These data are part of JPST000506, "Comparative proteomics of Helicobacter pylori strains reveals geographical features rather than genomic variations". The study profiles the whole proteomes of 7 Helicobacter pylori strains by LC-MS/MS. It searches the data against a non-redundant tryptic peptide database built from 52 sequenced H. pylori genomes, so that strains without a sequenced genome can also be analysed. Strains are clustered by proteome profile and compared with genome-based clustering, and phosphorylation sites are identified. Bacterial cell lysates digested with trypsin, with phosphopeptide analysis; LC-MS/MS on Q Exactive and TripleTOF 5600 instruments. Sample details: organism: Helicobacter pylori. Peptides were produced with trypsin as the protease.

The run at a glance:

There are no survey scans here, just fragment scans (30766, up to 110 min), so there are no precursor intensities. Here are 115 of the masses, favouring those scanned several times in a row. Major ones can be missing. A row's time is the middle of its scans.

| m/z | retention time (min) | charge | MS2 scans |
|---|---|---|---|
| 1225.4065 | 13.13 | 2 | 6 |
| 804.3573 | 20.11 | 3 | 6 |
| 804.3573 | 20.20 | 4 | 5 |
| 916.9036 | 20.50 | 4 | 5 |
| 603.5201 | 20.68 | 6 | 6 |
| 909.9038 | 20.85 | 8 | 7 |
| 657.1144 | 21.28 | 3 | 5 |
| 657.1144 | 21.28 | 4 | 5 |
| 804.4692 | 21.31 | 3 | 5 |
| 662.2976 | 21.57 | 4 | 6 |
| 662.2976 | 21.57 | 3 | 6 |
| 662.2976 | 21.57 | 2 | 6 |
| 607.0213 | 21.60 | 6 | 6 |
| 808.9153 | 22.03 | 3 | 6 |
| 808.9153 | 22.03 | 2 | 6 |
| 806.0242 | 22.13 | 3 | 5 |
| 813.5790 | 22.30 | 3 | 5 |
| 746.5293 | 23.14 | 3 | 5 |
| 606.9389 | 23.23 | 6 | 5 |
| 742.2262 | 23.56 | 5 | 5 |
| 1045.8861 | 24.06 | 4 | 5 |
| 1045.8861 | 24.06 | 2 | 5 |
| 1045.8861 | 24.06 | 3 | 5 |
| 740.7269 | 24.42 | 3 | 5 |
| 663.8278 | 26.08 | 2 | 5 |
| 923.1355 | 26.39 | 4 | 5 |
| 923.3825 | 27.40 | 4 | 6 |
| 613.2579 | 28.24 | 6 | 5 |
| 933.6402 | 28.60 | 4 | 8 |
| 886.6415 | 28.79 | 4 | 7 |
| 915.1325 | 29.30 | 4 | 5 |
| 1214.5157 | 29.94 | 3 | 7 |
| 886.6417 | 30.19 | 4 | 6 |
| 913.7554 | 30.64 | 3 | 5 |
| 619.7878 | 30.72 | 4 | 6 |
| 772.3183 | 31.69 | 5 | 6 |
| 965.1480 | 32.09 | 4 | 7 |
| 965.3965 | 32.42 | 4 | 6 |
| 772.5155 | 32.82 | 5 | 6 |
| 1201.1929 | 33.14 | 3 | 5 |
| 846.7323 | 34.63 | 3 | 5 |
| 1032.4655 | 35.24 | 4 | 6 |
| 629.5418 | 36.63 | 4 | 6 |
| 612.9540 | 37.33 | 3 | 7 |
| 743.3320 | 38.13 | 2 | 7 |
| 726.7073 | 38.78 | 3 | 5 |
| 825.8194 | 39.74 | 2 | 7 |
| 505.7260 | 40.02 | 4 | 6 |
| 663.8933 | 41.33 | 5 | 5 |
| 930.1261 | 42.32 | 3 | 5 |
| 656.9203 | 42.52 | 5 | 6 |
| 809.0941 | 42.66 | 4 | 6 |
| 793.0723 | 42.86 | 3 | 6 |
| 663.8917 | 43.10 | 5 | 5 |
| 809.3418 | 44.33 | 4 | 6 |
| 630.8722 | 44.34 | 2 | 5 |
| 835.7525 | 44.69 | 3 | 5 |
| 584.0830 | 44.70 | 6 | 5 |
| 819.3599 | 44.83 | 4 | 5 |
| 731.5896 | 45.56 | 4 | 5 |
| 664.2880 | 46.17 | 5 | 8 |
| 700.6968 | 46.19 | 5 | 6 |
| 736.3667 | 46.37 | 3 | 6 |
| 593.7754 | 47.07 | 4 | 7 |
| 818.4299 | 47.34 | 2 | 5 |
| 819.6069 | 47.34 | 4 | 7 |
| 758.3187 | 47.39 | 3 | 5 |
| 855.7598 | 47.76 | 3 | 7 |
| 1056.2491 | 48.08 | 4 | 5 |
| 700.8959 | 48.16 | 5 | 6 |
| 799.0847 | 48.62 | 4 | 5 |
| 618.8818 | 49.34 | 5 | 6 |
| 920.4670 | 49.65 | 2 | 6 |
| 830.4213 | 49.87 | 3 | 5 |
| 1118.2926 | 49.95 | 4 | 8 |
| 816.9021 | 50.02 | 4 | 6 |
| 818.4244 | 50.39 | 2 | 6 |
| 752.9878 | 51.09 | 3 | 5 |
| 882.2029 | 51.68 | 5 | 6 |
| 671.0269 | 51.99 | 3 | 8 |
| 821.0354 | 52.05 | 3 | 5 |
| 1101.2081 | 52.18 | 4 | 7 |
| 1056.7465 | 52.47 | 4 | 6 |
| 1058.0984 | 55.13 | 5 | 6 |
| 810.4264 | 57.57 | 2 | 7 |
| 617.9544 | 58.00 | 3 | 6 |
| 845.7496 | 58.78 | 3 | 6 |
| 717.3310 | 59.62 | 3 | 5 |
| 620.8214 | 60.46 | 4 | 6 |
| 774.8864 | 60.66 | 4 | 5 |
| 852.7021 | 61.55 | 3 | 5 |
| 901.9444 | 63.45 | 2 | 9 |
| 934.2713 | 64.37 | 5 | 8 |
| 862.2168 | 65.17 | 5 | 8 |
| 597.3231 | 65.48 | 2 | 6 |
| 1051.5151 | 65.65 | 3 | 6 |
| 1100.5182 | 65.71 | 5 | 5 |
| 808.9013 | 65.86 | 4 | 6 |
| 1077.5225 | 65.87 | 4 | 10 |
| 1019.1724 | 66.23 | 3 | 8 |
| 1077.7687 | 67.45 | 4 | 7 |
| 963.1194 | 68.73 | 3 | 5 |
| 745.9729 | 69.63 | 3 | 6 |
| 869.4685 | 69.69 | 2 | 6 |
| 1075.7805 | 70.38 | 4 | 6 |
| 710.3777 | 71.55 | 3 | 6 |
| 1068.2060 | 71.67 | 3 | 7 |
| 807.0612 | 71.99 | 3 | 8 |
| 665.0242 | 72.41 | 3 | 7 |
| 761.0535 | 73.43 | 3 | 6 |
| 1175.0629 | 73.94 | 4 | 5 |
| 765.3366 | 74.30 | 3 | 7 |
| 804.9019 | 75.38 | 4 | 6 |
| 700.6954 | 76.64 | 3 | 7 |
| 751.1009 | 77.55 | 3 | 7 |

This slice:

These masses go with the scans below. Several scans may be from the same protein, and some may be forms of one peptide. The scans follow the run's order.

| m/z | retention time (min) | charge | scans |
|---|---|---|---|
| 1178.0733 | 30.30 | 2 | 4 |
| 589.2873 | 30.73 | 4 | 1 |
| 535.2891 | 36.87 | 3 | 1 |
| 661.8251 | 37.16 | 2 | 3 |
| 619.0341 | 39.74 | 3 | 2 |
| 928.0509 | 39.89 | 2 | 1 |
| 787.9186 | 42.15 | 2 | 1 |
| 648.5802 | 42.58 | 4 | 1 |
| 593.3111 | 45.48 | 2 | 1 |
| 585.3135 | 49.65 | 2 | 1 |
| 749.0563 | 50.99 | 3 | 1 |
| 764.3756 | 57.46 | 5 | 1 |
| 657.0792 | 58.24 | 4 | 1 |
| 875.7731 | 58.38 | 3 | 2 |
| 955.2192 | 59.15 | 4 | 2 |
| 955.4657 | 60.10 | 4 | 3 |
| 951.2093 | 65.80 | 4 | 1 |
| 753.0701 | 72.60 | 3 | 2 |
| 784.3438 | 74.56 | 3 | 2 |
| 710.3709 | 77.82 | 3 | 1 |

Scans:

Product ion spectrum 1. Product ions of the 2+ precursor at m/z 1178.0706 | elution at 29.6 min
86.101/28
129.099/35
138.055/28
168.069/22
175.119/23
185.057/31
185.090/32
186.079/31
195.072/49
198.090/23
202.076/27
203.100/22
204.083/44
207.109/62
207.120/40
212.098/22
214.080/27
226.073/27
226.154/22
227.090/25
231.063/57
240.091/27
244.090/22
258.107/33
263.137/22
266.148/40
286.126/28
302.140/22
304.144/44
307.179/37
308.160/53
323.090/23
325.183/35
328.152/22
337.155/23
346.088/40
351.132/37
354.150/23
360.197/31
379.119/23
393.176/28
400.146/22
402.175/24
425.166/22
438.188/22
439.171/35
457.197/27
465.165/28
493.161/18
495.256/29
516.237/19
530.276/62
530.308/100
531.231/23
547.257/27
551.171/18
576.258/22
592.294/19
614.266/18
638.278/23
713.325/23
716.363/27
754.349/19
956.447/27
Leading candidate: NPISGSAVNSAGIDNNQAN(+0.98)AVQGR, probability 0.70
Peak labels:
175.119: y1
360.197: y3
530.308: y5
716.363: y7
212.098: b2
325.183: b3
195.072: b2-NH3
307.179: b3-H2O
308.160: b3-NH3

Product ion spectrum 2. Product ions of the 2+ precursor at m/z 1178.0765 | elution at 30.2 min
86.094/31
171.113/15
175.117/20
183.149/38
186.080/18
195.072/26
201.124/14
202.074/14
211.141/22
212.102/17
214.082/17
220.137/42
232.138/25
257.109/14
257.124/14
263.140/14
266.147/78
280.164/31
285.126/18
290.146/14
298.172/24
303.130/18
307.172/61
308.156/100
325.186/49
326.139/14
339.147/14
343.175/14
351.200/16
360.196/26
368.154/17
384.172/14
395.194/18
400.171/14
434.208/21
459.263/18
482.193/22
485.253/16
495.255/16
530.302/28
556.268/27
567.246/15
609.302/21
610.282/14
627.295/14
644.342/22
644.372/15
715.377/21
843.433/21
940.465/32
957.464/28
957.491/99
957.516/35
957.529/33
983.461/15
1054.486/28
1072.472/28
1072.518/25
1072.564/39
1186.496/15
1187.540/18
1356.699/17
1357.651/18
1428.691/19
Leading candidate: NPISGSAVNSAGIDN(+0.98)NQANAVQGR, probability 0.95 / NPISGSAVNSAGIDNN(+0.98)QANAVQGR, probability 0.05
The site of the modification is ambiguous.
Peak labels (first sequence):
175.117: y1
232.138: y2
360.196: y3
459.263: y4
530.302: y5
644.342: y6
715.377: y7
843.433: y8
957.491: y9
1072.518: y10
1187.540: y11
1357.651: y13
1428.691: y14
212.102: b2
325.186: b3
556.268: b6
627.295: b7
343.175: y3-NH3
940.465: y9-NH3
195.072: b2-NH3
307.172: b3-H2O
308.156: b3-NH3
395.194: b4-NH3
609.302: b7-H2O
610.282: b7-NH3
171.113: internal AV
183.149: internal PI-CO
201.124: internal IS
211.141: internal PI
257.124: internal ANA
280.164: internal PIS-H2O
298.172: internal PIS
303.130: internal SGSA
86.094: Imm-L/I

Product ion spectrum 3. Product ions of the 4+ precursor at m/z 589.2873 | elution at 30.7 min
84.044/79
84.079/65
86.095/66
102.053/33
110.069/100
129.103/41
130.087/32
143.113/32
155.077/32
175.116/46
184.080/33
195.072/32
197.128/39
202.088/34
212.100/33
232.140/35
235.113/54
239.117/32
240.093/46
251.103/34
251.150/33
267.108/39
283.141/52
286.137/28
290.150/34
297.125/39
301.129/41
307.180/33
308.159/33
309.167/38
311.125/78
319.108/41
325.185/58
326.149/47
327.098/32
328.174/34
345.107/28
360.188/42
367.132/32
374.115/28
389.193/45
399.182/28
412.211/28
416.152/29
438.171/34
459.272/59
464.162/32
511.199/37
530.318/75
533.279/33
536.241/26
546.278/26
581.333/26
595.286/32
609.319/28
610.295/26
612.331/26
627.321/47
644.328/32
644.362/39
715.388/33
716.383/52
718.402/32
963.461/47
Compared with scan 2, this peptide measures about 1.02 Da lighter. The peaks in common include scan 2's b2, b3, y1, y2, y3, y4 and y7.
Leading candidate: NPISGSAVNSAGIDNNQANAVQGR, probability 0.90
Peak labels:
175.116: y1
232.140: y2
360.188: y3
459.272: y4
530.318: y5
644.362: y6
715.388: y7
212.100: b2
325.185: b3
412.211: b4
627.321: b7
963.461: y20-NH3²⁺
195.072: b2-NH3
307.180: b3-H2O
308.159: b3-NH3
609.319: b7-H2O
610.295: b7-NH3
286.137: internal GID
84.044: Imm-Q-NH3
86.095: Imm-L/I

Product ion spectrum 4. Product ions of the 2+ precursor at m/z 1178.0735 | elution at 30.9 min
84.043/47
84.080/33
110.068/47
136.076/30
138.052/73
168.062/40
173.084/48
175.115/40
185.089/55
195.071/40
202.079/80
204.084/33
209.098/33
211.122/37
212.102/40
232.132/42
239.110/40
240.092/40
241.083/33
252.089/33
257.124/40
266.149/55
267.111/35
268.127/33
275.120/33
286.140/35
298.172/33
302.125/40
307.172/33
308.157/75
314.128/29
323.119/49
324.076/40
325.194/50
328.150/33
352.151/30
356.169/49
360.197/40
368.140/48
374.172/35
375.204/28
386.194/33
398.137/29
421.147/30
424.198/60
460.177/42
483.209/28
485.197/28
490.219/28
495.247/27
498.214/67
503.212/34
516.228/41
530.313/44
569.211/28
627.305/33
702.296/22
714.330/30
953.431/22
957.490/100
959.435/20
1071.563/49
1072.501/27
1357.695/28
Same precursor as scan 2. Recurring here: scan 2's b3, b7, y1, y2, y3, y5, y9 and y10.
Leading candidate: NPISGSAVNSAGIDN(+0.98)NQANAVQGR, probability 0.55 / NPISGSAVNSAGIDNNQAN(+0.98)AVQGR, probability 0.15 / NPISGSAVN(+0.98)SAGIDNNQANAVQGR, probability 0.10
The site of the modification is ambiguous.
Peak labels (first sequence):
175.115: y1
232.132: y2
360.197: y3
530.313: y5
957.490: y9
1072.501: y10
1357.695: y13
212.102: b2
325.194: b3
627.305: b7
195.071: b2-NH3
307.172: b3-H2O
308.157: b3-NH3
257.124: internal ANA
286.140: internal GID
298.172: internal PIS
84.043: Imm-Q-NH3

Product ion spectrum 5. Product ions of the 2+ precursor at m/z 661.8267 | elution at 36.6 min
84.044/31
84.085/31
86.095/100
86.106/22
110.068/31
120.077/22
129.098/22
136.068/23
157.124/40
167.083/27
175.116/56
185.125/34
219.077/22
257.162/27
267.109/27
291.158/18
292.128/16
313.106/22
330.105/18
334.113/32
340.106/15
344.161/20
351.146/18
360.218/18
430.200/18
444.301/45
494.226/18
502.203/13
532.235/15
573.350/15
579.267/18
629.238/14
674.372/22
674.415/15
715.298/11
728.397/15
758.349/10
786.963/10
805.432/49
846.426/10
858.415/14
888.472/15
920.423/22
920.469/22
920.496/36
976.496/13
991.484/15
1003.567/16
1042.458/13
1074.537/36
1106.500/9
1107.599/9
Leading candidate: AIAM(+15.99)DMTEGLVR, probability 0.99
Peak labels:
175.116: y1
444.301: y4
573.350: y5
674.372: y6
805.432: y7
920.469: y8
185.125: b2
257.162: y2-NH3
1074.537: y10-CH4SO
334.113: internal AM(+15.99)D
84.044: Imm-E-H2O
86.095: Imm-L/I

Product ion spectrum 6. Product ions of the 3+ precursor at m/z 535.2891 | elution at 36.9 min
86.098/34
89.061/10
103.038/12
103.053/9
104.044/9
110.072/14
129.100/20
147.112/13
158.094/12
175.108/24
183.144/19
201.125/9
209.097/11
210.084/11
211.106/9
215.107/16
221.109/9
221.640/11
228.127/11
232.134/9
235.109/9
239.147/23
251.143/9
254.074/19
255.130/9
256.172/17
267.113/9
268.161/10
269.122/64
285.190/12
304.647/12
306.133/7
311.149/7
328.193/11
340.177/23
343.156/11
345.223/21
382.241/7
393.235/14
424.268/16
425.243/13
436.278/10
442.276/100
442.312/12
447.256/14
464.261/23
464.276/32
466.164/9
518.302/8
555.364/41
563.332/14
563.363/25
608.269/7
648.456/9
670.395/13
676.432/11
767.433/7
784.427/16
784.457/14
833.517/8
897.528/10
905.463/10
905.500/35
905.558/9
Leading candidate: unidentified

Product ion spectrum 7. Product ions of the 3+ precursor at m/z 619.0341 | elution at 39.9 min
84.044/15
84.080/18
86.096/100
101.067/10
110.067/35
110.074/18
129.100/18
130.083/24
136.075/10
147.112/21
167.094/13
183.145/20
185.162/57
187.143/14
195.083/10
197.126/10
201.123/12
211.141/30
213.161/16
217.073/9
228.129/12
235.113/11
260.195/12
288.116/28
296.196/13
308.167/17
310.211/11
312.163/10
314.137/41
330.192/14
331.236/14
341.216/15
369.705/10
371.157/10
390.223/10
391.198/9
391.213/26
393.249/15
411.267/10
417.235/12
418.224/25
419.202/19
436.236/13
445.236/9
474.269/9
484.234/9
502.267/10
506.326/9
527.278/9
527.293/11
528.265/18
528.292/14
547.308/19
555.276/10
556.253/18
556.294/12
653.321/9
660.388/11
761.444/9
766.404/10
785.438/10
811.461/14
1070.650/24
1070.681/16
Leading candidate: IVQLGHHPLVTLSEAIK, probability 0.65 / IVQLGHHPLVTLSEALK, probability 0.35
Mass alone cannot separate the I and L versions.
Peak labels (first sequence):
147.112: y1
260.195: y2
331.236: y3
547.308: y5
660.388: y6
761.444: y7
1070.650: y10
213.161: b2
341.216: b3
785.438: b7
129.100: y1-H2O
130.083: y1-NH3
185.162: a2
288.116: internal SEA
308.167: internal LGH
310.211: internal PLV
445.236: internal LGHH
84.044: Imm-E-H2O
84.080: Imm-K-NH3
86.096: Imm-L/I
110.074: Imm-H

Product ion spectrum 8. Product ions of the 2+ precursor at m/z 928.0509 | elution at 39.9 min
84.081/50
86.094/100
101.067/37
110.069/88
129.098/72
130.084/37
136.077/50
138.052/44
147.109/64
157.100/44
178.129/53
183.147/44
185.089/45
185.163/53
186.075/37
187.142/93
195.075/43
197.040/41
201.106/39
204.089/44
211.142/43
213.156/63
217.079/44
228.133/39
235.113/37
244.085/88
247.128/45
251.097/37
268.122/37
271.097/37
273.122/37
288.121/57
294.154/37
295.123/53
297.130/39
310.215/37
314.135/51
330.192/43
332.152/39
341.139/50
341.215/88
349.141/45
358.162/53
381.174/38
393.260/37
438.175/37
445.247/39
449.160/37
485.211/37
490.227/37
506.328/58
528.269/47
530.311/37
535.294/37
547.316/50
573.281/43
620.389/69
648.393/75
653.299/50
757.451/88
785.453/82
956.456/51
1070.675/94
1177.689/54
Leading candidate: IVQLGHHPLVTLSEAIK, probability 0.60 / IVQLGHHPLVTLSEALK, probability 0.30
Mass alone cannot separate the I and L versions.
Peak labels (first sequence):
147.109: y1
547.316: y5
1070.675: y10
213.156: b2
341.215: b3
648.393: b6
785.453: b7
130.084: y1-NH3
1177.689: b11-H2O
185.163: a2
620.389: a6
757.451: a7
288.121: internal SEA
310.215: internal PLV
332.152: internal GHH
84.081: Imm-K-NH3
86.094: Imm-L/I
110.069: Imm-H

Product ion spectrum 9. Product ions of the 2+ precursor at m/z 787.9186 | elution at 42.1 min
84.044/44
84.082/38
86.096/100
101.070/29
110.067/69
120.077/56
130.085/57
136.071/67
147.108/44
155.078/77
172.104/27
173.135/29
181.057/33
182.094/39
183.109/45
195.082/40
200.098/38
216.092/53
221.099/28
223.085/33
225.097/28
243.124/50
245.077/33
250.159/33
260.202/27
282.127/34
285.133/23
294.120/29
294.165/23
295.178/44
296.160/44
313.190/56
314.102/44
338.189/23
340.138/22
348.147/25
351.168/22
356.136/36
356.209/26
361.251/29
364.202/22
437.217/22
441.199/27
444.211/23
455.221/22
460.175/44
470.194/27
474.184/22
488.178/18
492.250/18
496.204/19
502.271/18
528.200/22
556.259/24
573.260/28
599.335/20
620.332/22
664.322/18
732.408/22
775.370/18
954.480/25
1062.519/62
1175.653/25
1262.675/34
Leading candidate: QALSLSQDELETLK, probability 0.99
Peak labels:
147.108: y1
260.202: y2
361.251: y3
732.408: y6
1062.519: y9
1175.653: y10
1262.675: y11
200.098: b2
313.190: b3
130.085: y1-NH3
182.094: b2-H2O
295.178: b3-H2O
296.160: b3-NH3
954.480: b9-H2O
101.070: a1
172.104: a2
444.211: internal LSQD
460.175: internal SQDE
84.044: Imm-E-H2O
84.082: Imm-K-NH3
86.096: Imm-L/I

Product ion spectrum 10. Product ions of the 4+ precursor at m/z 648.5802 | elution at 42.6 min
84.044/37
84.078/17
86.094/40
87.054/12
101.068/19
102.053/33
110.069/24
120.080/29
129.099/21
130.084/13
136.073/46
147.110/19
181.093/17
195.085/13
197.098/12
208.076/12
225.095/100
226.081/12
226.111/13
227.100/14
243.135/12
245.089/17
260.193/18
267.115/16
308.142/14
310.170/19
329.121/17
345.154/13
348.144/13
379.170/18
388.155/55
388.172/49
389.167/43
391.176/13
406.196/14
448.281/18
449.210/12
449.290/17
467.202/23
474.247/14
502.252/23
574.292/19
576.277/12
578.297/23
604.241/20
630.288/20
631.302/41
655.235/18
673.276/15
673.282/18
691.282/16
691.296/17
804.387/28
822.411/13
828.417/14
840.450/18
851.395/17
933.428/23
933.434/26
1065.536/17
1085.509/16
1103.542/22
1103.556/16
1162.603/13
Leading candidate: SHNQHSIEIGVQVPTIYNTYYK, probability 0.99
Peak labels:
147.110: y1
310.170: y2
574.292: y4
851.395: y6
1065.536: y8
1162.603: y9
631.302: y10²⁺
225.095: b2
467.202: b4
604.241: b5
691.296: b6
804.387: b7
933.428: b8
1103.542: b10
130.084: y1-NH3
474.247: y7-NH3²⁺
673.282: b6-H2O
1085.509: b10-H2O
197.098: a2
243.135: internal IE
379.170: internal YNT
84.044: Imm-E-H2O
86.094: Imm-L/I
87.054: Imm-N
102.053: Imm-E
110.069: Imm-H
136.073: Imm-Y

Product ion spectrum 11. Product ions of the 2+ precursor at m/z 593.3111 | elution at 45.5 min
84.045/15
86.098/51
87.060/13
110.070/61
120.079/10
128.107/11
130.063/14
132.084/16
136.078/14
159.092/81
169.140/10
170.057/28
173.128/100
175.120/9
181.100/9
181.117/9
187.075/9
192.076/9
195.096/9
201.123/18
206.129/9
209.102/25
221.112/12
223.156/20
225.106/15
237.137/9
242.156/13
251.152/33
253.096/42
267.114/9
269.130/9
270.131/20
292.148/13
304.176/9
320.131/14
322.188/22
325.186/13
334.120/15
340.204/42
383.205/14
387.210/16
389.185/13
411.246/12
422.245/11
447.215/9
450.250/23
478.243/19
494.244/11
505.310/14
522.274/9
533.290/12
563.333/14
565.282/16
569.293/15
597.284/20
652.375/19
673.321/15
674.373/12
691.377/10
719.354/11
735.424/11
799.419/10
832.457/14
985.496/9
Leading candidate: SIWM(+15.99)LQAHLA, probability 0.99
Peak labels:
340.204: y3
411.246: y4
652.375: y6
799.419: y7
985.496: y8
201.123: b2
387.210: b3
322.188: y3-H2O
522.274: y5-NH3
735.424: y7-CH4SO
173.128: a2
389.185: internal M(+15.99)LQ
447.215: internal IWM(+15.99)
450.250: internal LQAH
84.045: Imm-Q-NH3
86.098: Imm-L/I
110.070: Imm-H
159.092: Imm-W

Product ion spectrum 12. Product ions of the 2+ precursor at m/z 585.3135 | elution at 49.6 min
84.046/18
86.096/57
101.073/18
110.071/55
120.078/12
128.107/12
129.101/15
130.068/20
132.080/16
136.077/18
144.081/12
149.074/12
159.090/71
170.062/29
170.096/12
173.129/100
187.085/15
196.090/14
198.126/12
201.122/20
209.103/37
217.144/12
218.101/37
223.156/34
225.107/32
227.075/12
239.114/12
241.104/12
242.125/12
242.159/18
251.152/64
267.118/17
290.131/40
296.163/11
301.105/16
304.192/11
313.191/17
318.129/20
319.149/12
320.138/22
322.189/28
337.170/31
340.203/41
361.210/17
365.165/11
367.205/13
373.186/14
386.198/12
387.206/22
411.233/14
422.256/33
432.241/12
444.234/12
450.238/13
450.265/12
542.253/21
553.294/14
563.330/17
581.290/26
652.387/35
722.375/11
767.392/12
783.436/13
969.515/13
Against scan 11, this peptide measures about 16.00 Da lighter. The peaks in common include scan 11's b2, b3, y3 and y6. Moved by the same mass: that scan's y7 to 783.436, y8 to 969.515.
Leading candidate: SIWMLQAHLA, probability 0.99
Peak labels:
340.203: y3
411.233: y4
652.387: y6
783.436: y7
969.515: y8
201.122: b2
387.206: b3
322.189: y3-H2O
173.129: a2
313.191: internal LQA
337.170: internal QAH
444.234: internal MLQA
84.046: Imm-Q-NH3
86.096: Imm-L/I
101.073: Imm-Q
110.071: Imm-H
159.090: Imm-W

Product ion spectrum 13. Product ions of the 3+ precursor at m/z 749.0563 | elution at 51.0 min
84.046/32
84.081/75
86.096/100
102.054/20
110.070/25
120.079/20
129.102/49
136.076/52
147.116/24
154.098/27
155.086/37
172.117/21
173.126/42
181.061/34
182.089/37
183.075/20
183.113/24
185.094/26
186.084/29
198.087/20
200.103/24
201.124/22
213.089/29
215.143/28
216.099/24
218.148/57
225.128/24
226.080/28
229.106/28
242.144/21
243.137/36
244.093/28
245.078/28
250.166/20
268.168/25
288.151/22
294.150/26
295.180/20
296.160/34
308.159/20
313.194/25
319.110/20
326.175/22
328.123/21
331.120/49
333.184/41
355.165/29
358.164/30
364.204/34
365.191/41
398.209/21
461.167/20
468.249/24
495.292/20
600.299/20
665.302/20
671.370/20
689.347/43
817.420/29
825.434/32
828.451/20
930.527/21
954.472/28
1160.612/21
Relative to scan 9, the neutral mass is about 670.32 Da heavier. Shared peaks include that scan's b2 and b3. Moved by the same mass: that scan's y1 to 817.420 (y7 here), y2 to 930.527 (y8 here).
Leading candidate: QALSLSQDELETLKNEIDAK, probability 0.99
Peak labels:
147.116: y1
218.148: y2
333.184: y3
288.151: y5²⁺
689.347: y6
817.420: y7
930.527: y8
1160.612: y10
200.103: b2
313.194: b3
129.102: y1-H2O
201.124: y2-NH3
182.089: b2-H2O
183.075: b2-NH3
295.180: b3-H2O
296.160: b3-NH3
495.292: b5-H2O
825.434: b8-H2O
954.472: b9-H2O
331.120: internal SQD
358.164: internal DEL
84.046: Imm-E-H2O
84.081: Imm-K-NH3
86.096: Imm-L/I
102.054: Imm-E

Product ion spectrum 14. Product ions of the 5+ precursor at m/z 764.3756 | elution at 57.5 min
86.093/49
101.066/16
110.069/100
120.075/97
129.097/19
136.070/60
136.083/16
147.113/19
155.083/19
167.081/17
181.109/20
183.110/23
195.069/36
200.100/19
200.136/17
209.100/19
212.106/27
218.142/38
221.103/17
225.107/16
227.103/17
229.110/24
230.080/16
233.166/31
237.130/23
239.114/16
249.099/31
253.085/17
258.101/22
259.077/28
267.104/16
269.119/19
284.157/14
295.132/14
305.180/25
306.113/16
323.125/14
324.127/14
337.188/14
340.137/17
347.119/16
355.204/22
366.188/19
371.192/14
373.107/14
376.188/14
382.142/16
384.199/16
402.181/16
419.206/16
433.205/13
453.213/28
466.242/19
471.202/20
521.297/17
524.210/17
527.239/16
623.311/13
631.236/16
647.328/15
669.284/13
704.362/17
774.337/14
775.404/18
Leading candidate: QASITM(+15.99)GPSGNGGAAGAFLDAALAQHVFNSANAGNDLSAK, probability 0.60
Peak labels:
147.113: y1
218.142: y2
305.180: y3
647.328: y6
704.362: y7
775.404: y8
200.100: b2
200.136: y2-H2O
101.066: y2-NH3²⁺
269.119: b3-H2O
86.093: Imm-L/I
110.069: Imm-H

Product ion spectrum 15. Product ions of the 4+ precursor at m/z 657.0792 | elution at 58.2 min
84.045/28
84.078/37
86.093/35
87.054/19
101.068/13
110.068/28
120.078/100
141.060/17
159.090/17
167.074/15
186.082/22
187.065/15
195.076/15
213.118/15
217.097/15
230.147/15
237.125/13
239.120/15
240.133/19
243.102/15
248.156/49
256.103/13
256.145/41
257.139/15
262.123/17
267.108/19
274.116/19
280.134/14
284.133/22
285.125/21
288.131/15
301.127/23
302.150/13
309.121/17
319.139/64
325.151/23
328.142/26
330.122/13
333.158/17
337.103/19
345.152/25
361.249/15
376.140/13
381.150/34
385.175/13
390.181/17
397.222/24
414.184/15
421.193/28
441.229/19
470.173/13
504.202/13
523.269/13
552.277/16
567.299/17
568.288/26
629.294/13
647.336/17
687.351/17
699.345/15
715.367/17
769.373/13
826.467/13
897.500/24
Leading candidate: ANPWLGNFAAGNSSQVNAFNGFITK, probability 0.60
Peak labels:
248.156: y2
361.249: y3
826.467: y7
897.500: y8
186.082: b2
230.147: y2-H2O
84.045: Imm-Q-NH3
87.054: Imm-N
120.078: Imm-F
159.090: Imm-W

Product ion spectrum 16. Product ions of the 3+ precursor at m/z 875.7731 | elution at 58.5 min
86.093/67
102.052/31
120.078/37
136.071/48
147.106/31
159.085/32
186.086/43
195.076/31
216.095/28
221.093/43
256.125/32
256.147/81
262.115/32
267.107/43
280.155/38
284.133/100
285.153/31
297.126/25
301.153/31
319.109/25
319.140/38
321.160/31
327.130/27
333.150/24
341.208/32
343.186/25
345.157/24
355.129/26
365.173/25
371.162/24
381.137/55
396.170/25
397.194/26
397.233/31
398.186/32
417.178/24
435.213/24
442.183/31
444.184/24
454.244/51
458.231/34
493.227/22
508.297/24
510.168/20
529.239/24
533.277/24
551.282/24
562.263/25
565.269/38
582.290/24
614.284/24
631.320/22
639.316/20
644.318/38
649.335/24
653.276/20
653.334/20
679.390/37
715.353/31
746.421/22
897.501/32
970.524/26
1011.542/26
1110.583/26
Leading candidate: ANPWLGNFAAGNSSQVNAFNGFITK, probability 0.90
Peak labels:
147.106: y1
508.297: y4
679.390: y6
897.501: y8
1011.542: y9
1110.583: y10
186.086: b2
582.290: b5
639.316: b6
565.269: b5-NH3
86.093: Imm-L/I
120.078: Imm-F

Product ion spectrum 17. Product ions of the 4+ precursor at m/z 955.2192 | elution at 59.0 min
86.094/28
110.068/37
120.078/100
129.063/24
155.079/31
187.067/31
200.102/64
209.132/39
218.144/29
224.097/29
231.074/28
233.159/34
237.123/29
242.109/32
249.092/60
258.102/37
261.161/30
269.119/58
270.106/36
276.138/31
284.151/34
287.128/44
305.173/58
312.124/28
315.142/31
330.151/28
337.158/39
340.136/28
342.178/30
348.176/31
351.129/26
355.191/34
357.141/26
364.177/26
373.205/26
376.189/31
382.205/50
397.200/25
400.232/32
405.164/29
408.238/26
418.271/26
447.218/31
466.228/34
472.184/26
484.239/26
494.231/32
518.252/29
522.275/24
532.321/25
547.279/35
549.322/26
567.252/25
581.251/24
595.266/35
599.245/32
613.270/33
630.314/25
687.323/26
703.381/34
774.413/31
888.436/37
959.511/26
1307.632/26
Leading candidate: QASITM(+15.99)GPSGNGGAAGAFLDAALAQHVFNSANAGNDLSAK, probability 0.60
Peak labels:
218.144: y2
305.173: y3
418.271: y4
581.251: y12²⁺
200.102: b2
287.128: b3
400.232: b4
269.119: b3-H2O
270.106: b3-NH3
382.205: b4-H2O
484.239: b5-NH3
630.314: b6-H2O
687.323: b7-H2O
224.097: internal GPS-H2O
242.109: internal GPS
258.102: internal DAA
337.158: internal AQH
357.141: internal NAGN
373.205: internal ASIT
447.218: internal AFLD
86.094: Imm-L/I
110.068: Imm-H
120.078: Imm-F

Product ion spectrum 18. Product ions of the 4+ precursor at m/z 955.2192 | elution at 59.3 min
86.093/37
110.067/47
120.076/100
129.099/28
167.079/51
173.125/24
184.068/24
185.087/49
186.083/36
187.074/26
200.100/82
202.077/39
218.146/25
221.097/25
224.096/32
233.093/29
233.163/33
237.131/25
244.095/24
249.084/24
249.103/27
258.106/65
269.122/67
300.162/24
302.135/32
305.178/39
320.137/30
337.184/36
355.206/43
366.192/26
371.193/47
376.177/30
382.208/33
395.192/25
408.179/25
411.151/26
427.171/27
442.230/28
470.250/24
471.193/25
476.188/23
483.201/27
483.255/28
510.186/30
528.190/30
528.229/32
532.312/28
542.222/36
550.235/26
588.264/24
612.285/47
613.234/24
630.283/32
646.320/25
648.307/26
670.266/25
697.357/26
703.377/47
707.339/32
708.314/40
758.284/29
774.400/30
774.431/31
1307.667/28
Leading candidate: QASITM(+15.99)GPSGNGGAAGAFLDAALAQHVFNSANAGNDLSAK, probability 0.60
Peak labels:
218.146: y2
305.178: y3
200.100: b2
648.307: b6
129.099: y1-H2O
646.320: y13-NH3²⁺
269.122: b3-H2O
382.208: b4-H2O
483.255: b5-H2O
630.283: b6-H2O

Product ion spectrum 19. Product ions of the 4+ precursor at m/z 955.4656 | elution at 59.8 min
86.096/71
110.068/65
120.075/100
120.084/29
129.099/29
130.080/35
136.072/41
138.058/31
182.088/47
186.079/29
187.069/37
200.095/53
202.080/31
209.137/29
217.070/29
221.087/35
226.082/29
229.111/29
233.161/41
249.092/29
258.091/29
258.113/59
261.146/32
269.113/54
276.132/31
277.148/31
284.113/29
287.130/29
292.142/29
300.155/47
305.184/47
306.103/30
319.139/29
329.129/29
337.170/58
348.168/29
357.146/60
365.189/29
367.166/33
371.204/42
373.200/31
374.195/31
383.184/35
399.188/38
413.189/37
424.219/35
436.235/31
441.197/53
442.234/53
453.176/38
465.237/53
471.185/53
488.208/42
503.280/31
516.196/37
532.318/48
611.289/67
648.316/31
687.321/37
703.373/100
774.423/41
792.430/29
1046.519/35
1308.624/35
Leading candidate: QASITM(+15.99)GPSGN(+0.98)GGAAGAFLDAALAQHVFNSANAGNDLSAK, probability 0.30 / QASITM(+15.99)GPSGNGGAAGAFLDAALAQHVFNSANAGNDLSAK picked at isotope +1, probability 0.25
Peak labels (first sequence):
305.184: y3
1308.624: y13
287.130: b3
648.316: b6
129.099: y1-H2O
182.088: b2-H2O
383.184: b4-NH3
687.321: b7-H2O
86.096: Imm-L/I
120.084: Imm-F

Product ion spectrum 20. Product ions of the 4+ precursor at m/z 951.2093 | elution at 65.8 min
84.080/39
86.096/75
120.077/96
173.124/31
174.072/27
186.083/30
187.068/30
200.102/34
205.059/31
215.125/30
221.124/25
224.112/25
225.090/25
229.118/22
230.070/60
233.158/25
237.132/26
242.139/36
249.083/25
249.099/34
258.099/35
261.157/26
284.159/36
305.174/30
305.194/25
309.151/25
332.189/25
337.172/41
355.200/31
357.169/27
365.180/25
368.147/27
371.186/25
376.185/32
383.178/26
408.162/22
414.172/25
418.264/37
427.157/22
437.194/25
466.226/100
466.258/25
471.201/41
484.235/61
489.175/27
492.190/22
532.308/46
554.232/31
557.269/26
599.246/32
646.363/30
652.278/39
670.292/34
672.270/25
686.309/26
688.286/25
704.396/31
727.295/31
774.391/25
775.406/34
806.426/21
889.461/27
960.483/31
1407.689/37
Leading candidate: QASITMGPSGNGGAAGAFLDAALAQHVFNSANAGNDLSAK, probability 0.60
Peak labels:
305.174: y3
418.264: y4
775.406: y8
889.461: y9
960.483: y10
1407.689: y14
200.102: b2
383.178: b4-NH3
484.235: b5-NH3
84.080: Imm-K-NH3
86.096: Imm-L/I

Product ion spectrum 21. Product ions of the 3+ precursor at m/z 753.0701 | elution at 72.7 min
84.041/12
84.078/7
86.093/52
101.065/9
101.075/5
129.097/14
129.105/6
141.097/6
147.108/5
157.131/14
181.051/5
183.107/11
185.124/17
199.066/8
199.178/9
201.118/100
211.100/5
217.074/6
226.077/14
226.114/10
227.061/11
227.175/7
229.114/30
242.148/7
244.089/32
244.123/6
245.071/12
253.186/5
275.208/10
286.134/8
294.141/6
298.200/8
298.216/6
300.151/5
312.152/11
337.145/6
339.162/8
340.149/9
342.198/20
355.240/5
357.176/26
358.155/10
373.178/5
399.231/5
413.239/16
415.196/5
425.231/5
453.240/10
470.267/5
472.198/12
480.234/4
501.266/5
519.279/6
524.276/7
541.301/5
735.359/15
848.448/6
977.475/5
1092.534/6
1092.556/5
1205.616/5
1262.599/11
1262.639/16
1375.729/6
Leading candidate: DLQDIIAILGLDELSEEDKK, probability 0.99
Peak labels:
147.108: y1
275.208: y2
519.279: y4
735.359: y6
848.448: y7
977.475: y8
1092.534: y9
1205.616: y10
1262.599: y11
1375.729: y12
229.114: b2
357.176: b3
472.198: b4
129.105: y1-H2O
501.266: y4-H2O
480.234: y8-H2O²⁺
211.100: b2-H2O
339.162: b3-H2O
340.149: b3-NH3
201.118: a2
298.216: internal IIA
342.198: internal DII
355.240: internal AILG
358.155: internal LDE
373.178: internal EDK
399.231: internal LGLD
413.239: internal DIIA
470.267: internal LQDI
84.078: Imm-K-NH3

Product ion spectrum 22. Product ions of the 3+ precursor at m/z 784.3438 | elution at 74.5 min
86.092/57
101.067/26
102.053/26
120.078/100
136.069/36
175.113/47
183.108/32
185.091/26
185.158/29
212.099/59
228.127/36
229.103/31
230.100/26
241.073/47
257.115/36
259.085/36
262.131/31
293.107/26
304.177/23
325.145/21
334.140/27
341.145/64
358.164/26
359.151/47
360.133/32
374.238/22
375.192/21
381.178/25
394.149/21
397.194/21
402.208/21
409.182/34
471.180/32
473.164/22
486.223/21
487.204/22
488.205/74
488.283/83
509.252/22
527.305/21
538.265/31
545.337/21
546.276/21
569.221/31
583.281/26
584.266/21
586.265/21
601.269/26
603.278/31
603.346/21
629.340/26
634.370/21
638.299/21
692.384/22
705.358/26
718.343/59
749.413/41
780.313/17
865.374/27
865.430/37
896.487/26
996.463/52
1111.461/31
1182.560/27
Leading candidate: (+57.02)-ATEEIYEEFADMFDDLAER, probability 0.75
Peak labels:
175.113: y1
375.192: y3
488.283: y4
718.343: y6
865.430: y7
996.463: y8
1111.461: y9
359.151: b3
488.205: b4
601.269: b5
358.164: y3-NH3
586.265: y5-NH3
212.099: b2-H2O
341.145: b3-H2O
583.281: b5-H2O
101.067: a1
334.140: internal FAD
360.133: internal TEE
569.221: internal YEEF
102.053: Imm-E
120.078: Imm-F

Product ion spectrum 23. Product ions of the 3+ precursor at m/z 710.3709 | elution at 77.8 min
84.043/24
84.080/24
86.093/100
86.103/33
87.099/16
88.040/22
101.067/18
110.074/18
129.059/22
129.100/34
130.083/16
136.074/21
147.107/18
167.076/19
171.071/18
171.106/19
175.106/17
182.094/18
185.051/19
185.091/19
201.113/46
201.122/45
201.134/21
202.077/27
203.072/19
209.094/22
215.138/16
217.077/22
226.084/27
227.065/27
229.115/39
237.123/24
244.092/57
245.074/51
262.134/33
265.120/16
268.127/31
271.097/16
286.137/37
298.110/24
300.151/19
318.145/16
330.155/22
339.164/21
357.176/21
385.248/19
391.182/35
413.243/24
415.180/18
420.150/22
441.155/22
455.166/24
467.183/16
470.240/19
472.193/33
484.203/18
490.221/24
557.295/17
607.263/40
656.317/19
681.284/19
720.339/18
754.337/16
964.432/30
Relative to scan 21, the neutral mass is about 128.10 Da lighter. The peaks in common include that scan's b2, b3, b4 and y1. Moved by the same mass: scan 21's y4 to 391.182 (y3 here), y6 to 607.263 (y5 here), y7 to 720.339 (y6 here), y9 to 964.432 (y8 here).
Leading candidate: DLQDIIAILGLDELSEEDK, probability 0.99
Peak labels:
147.107: y1
262.134: y2
391.182: y3
607.263: y5
720.339: y6
964.432: y8
229.115: b2
357.176: b3
472.193: b4
129.100: y1-H2O
130.083: y1-NH3
339.164: b3-H2O
455.166: b4-NH3
88.040: a1
201.122: a2
286.137: internal GLD
413.243: internal DIIA
415.180: internal GLDE
84.043: Imm-E-H2O
84.080: Imm-K-NH3
86.093: Imm-L/I
101.067: Imm-Q
87.099: Imm-L/I iso1

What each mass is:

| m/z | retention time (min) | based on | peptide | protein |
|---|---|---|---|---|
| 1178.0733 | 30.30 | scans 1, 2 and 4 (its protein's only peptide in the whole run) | NPISGSAVNSAGIDN(+0.98)NQANAVQGR (site uncertain) | Outer membrane protein (A0AAE5U887) (rests on one peptide) |
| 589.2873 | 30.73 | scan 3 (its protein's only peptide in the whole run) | NPISGSAVNSAGIDNNQANAVQGR | Outer membrane protein (A0AAE5U887) (rests on one peptide) |
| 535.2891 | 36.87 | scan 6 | unknown | - |
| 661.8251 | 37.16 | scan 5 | AIAM(+15.99)DMTEGLVR | atpD |
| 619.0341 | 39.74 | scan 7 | IVQLGHHPLVTLSEAIK (I or L uncertain) | dps |
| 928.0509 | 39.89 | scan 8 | IVQLGHHPLVTLSEAIK (I or L uncertain) | dps |
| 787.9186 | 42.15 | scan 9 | QALSLSQDELETLK | gatA |
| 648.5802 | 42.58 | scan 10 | SHNQHSIEIGVQVPTIYNTYYK | a variant or close relative of alpB |
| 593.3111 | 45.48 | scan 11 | SIWM(+15.99)LQAHLA | dps |
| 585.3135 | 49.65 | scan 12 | SIWMLQAHLA | dps |
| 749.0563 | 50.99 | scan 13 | QALSLSQDELETLKNEIDAK | gatA |
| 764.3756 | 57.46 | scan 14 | QASITM(+15.99)GPSGNGGAAGAFLDAALAQHVFNSANAGNDLSAK (uncertain) | alpB, if the peptide is right |
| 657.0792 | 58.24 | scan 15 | ANPWLGNFAAGNSSQVNAFNGFITK (uncertain) | alpB, if the peptide is right |
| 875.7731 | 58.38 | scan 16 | ANPWLGNFAAGNSSQVNAFNGFITK | alpB |
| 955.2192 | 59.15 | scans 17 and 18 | QASITM(+15.99)GPSGNGGAAGAFLDAALAQHVFNSANAGNDLSAK (uncertain) | alpB, if the peptide is right |
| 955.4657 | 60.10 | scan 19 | QASITM(+15.99)GPSGN(+0.98)GGAAGAFLDAALAQHVFNSANAGNDLSAK (only a guess) | alpB, if the peptide is right |
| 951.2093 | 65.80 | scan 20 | QASITMGPSGNGGAAGAFLDAALAQHVFNSANAGNDLSAK (uncertain) | alpB, if the peptide is right |
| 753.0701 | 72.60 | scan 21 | DLQDIIAILGLDELSEEDKK | atpD |
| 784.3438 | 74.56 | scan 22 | (+57.02)-ATEEIYEEFADMFDDLAER (uncertain) | dps, if the peptide is right |
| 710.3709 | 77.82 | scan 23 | DLQDIIAILGLDELSEEDK | atpD |

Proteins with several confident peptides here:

- Scans 5, 21 and 23: 3 peptides of ATP synthase subunit beta (atpD, P55988). These scans cover residues 59-70 and 376-395 of its 469 residues.
- Scans 7, 8, 11 and 12: 2 peptides of DNA protection during starvation protein (dps, P43313). These scans cover residues 58-74 and 135-144 of its 144 residues. Scan 22 may belong here too.
- Scans 9 and 13: 2 peptides of Glutamyl-tRNA(Gln) amidotransferase subunit A (gatA, P56114). These scans cover residues 6-25 of its 453 residues.
- Scans 10 and 16: 2 peptides of Adhesin (alpB, A0PAR1) or of its close relatives. Scans 14, 15, 17, 18, 19 and 20 may belong here too.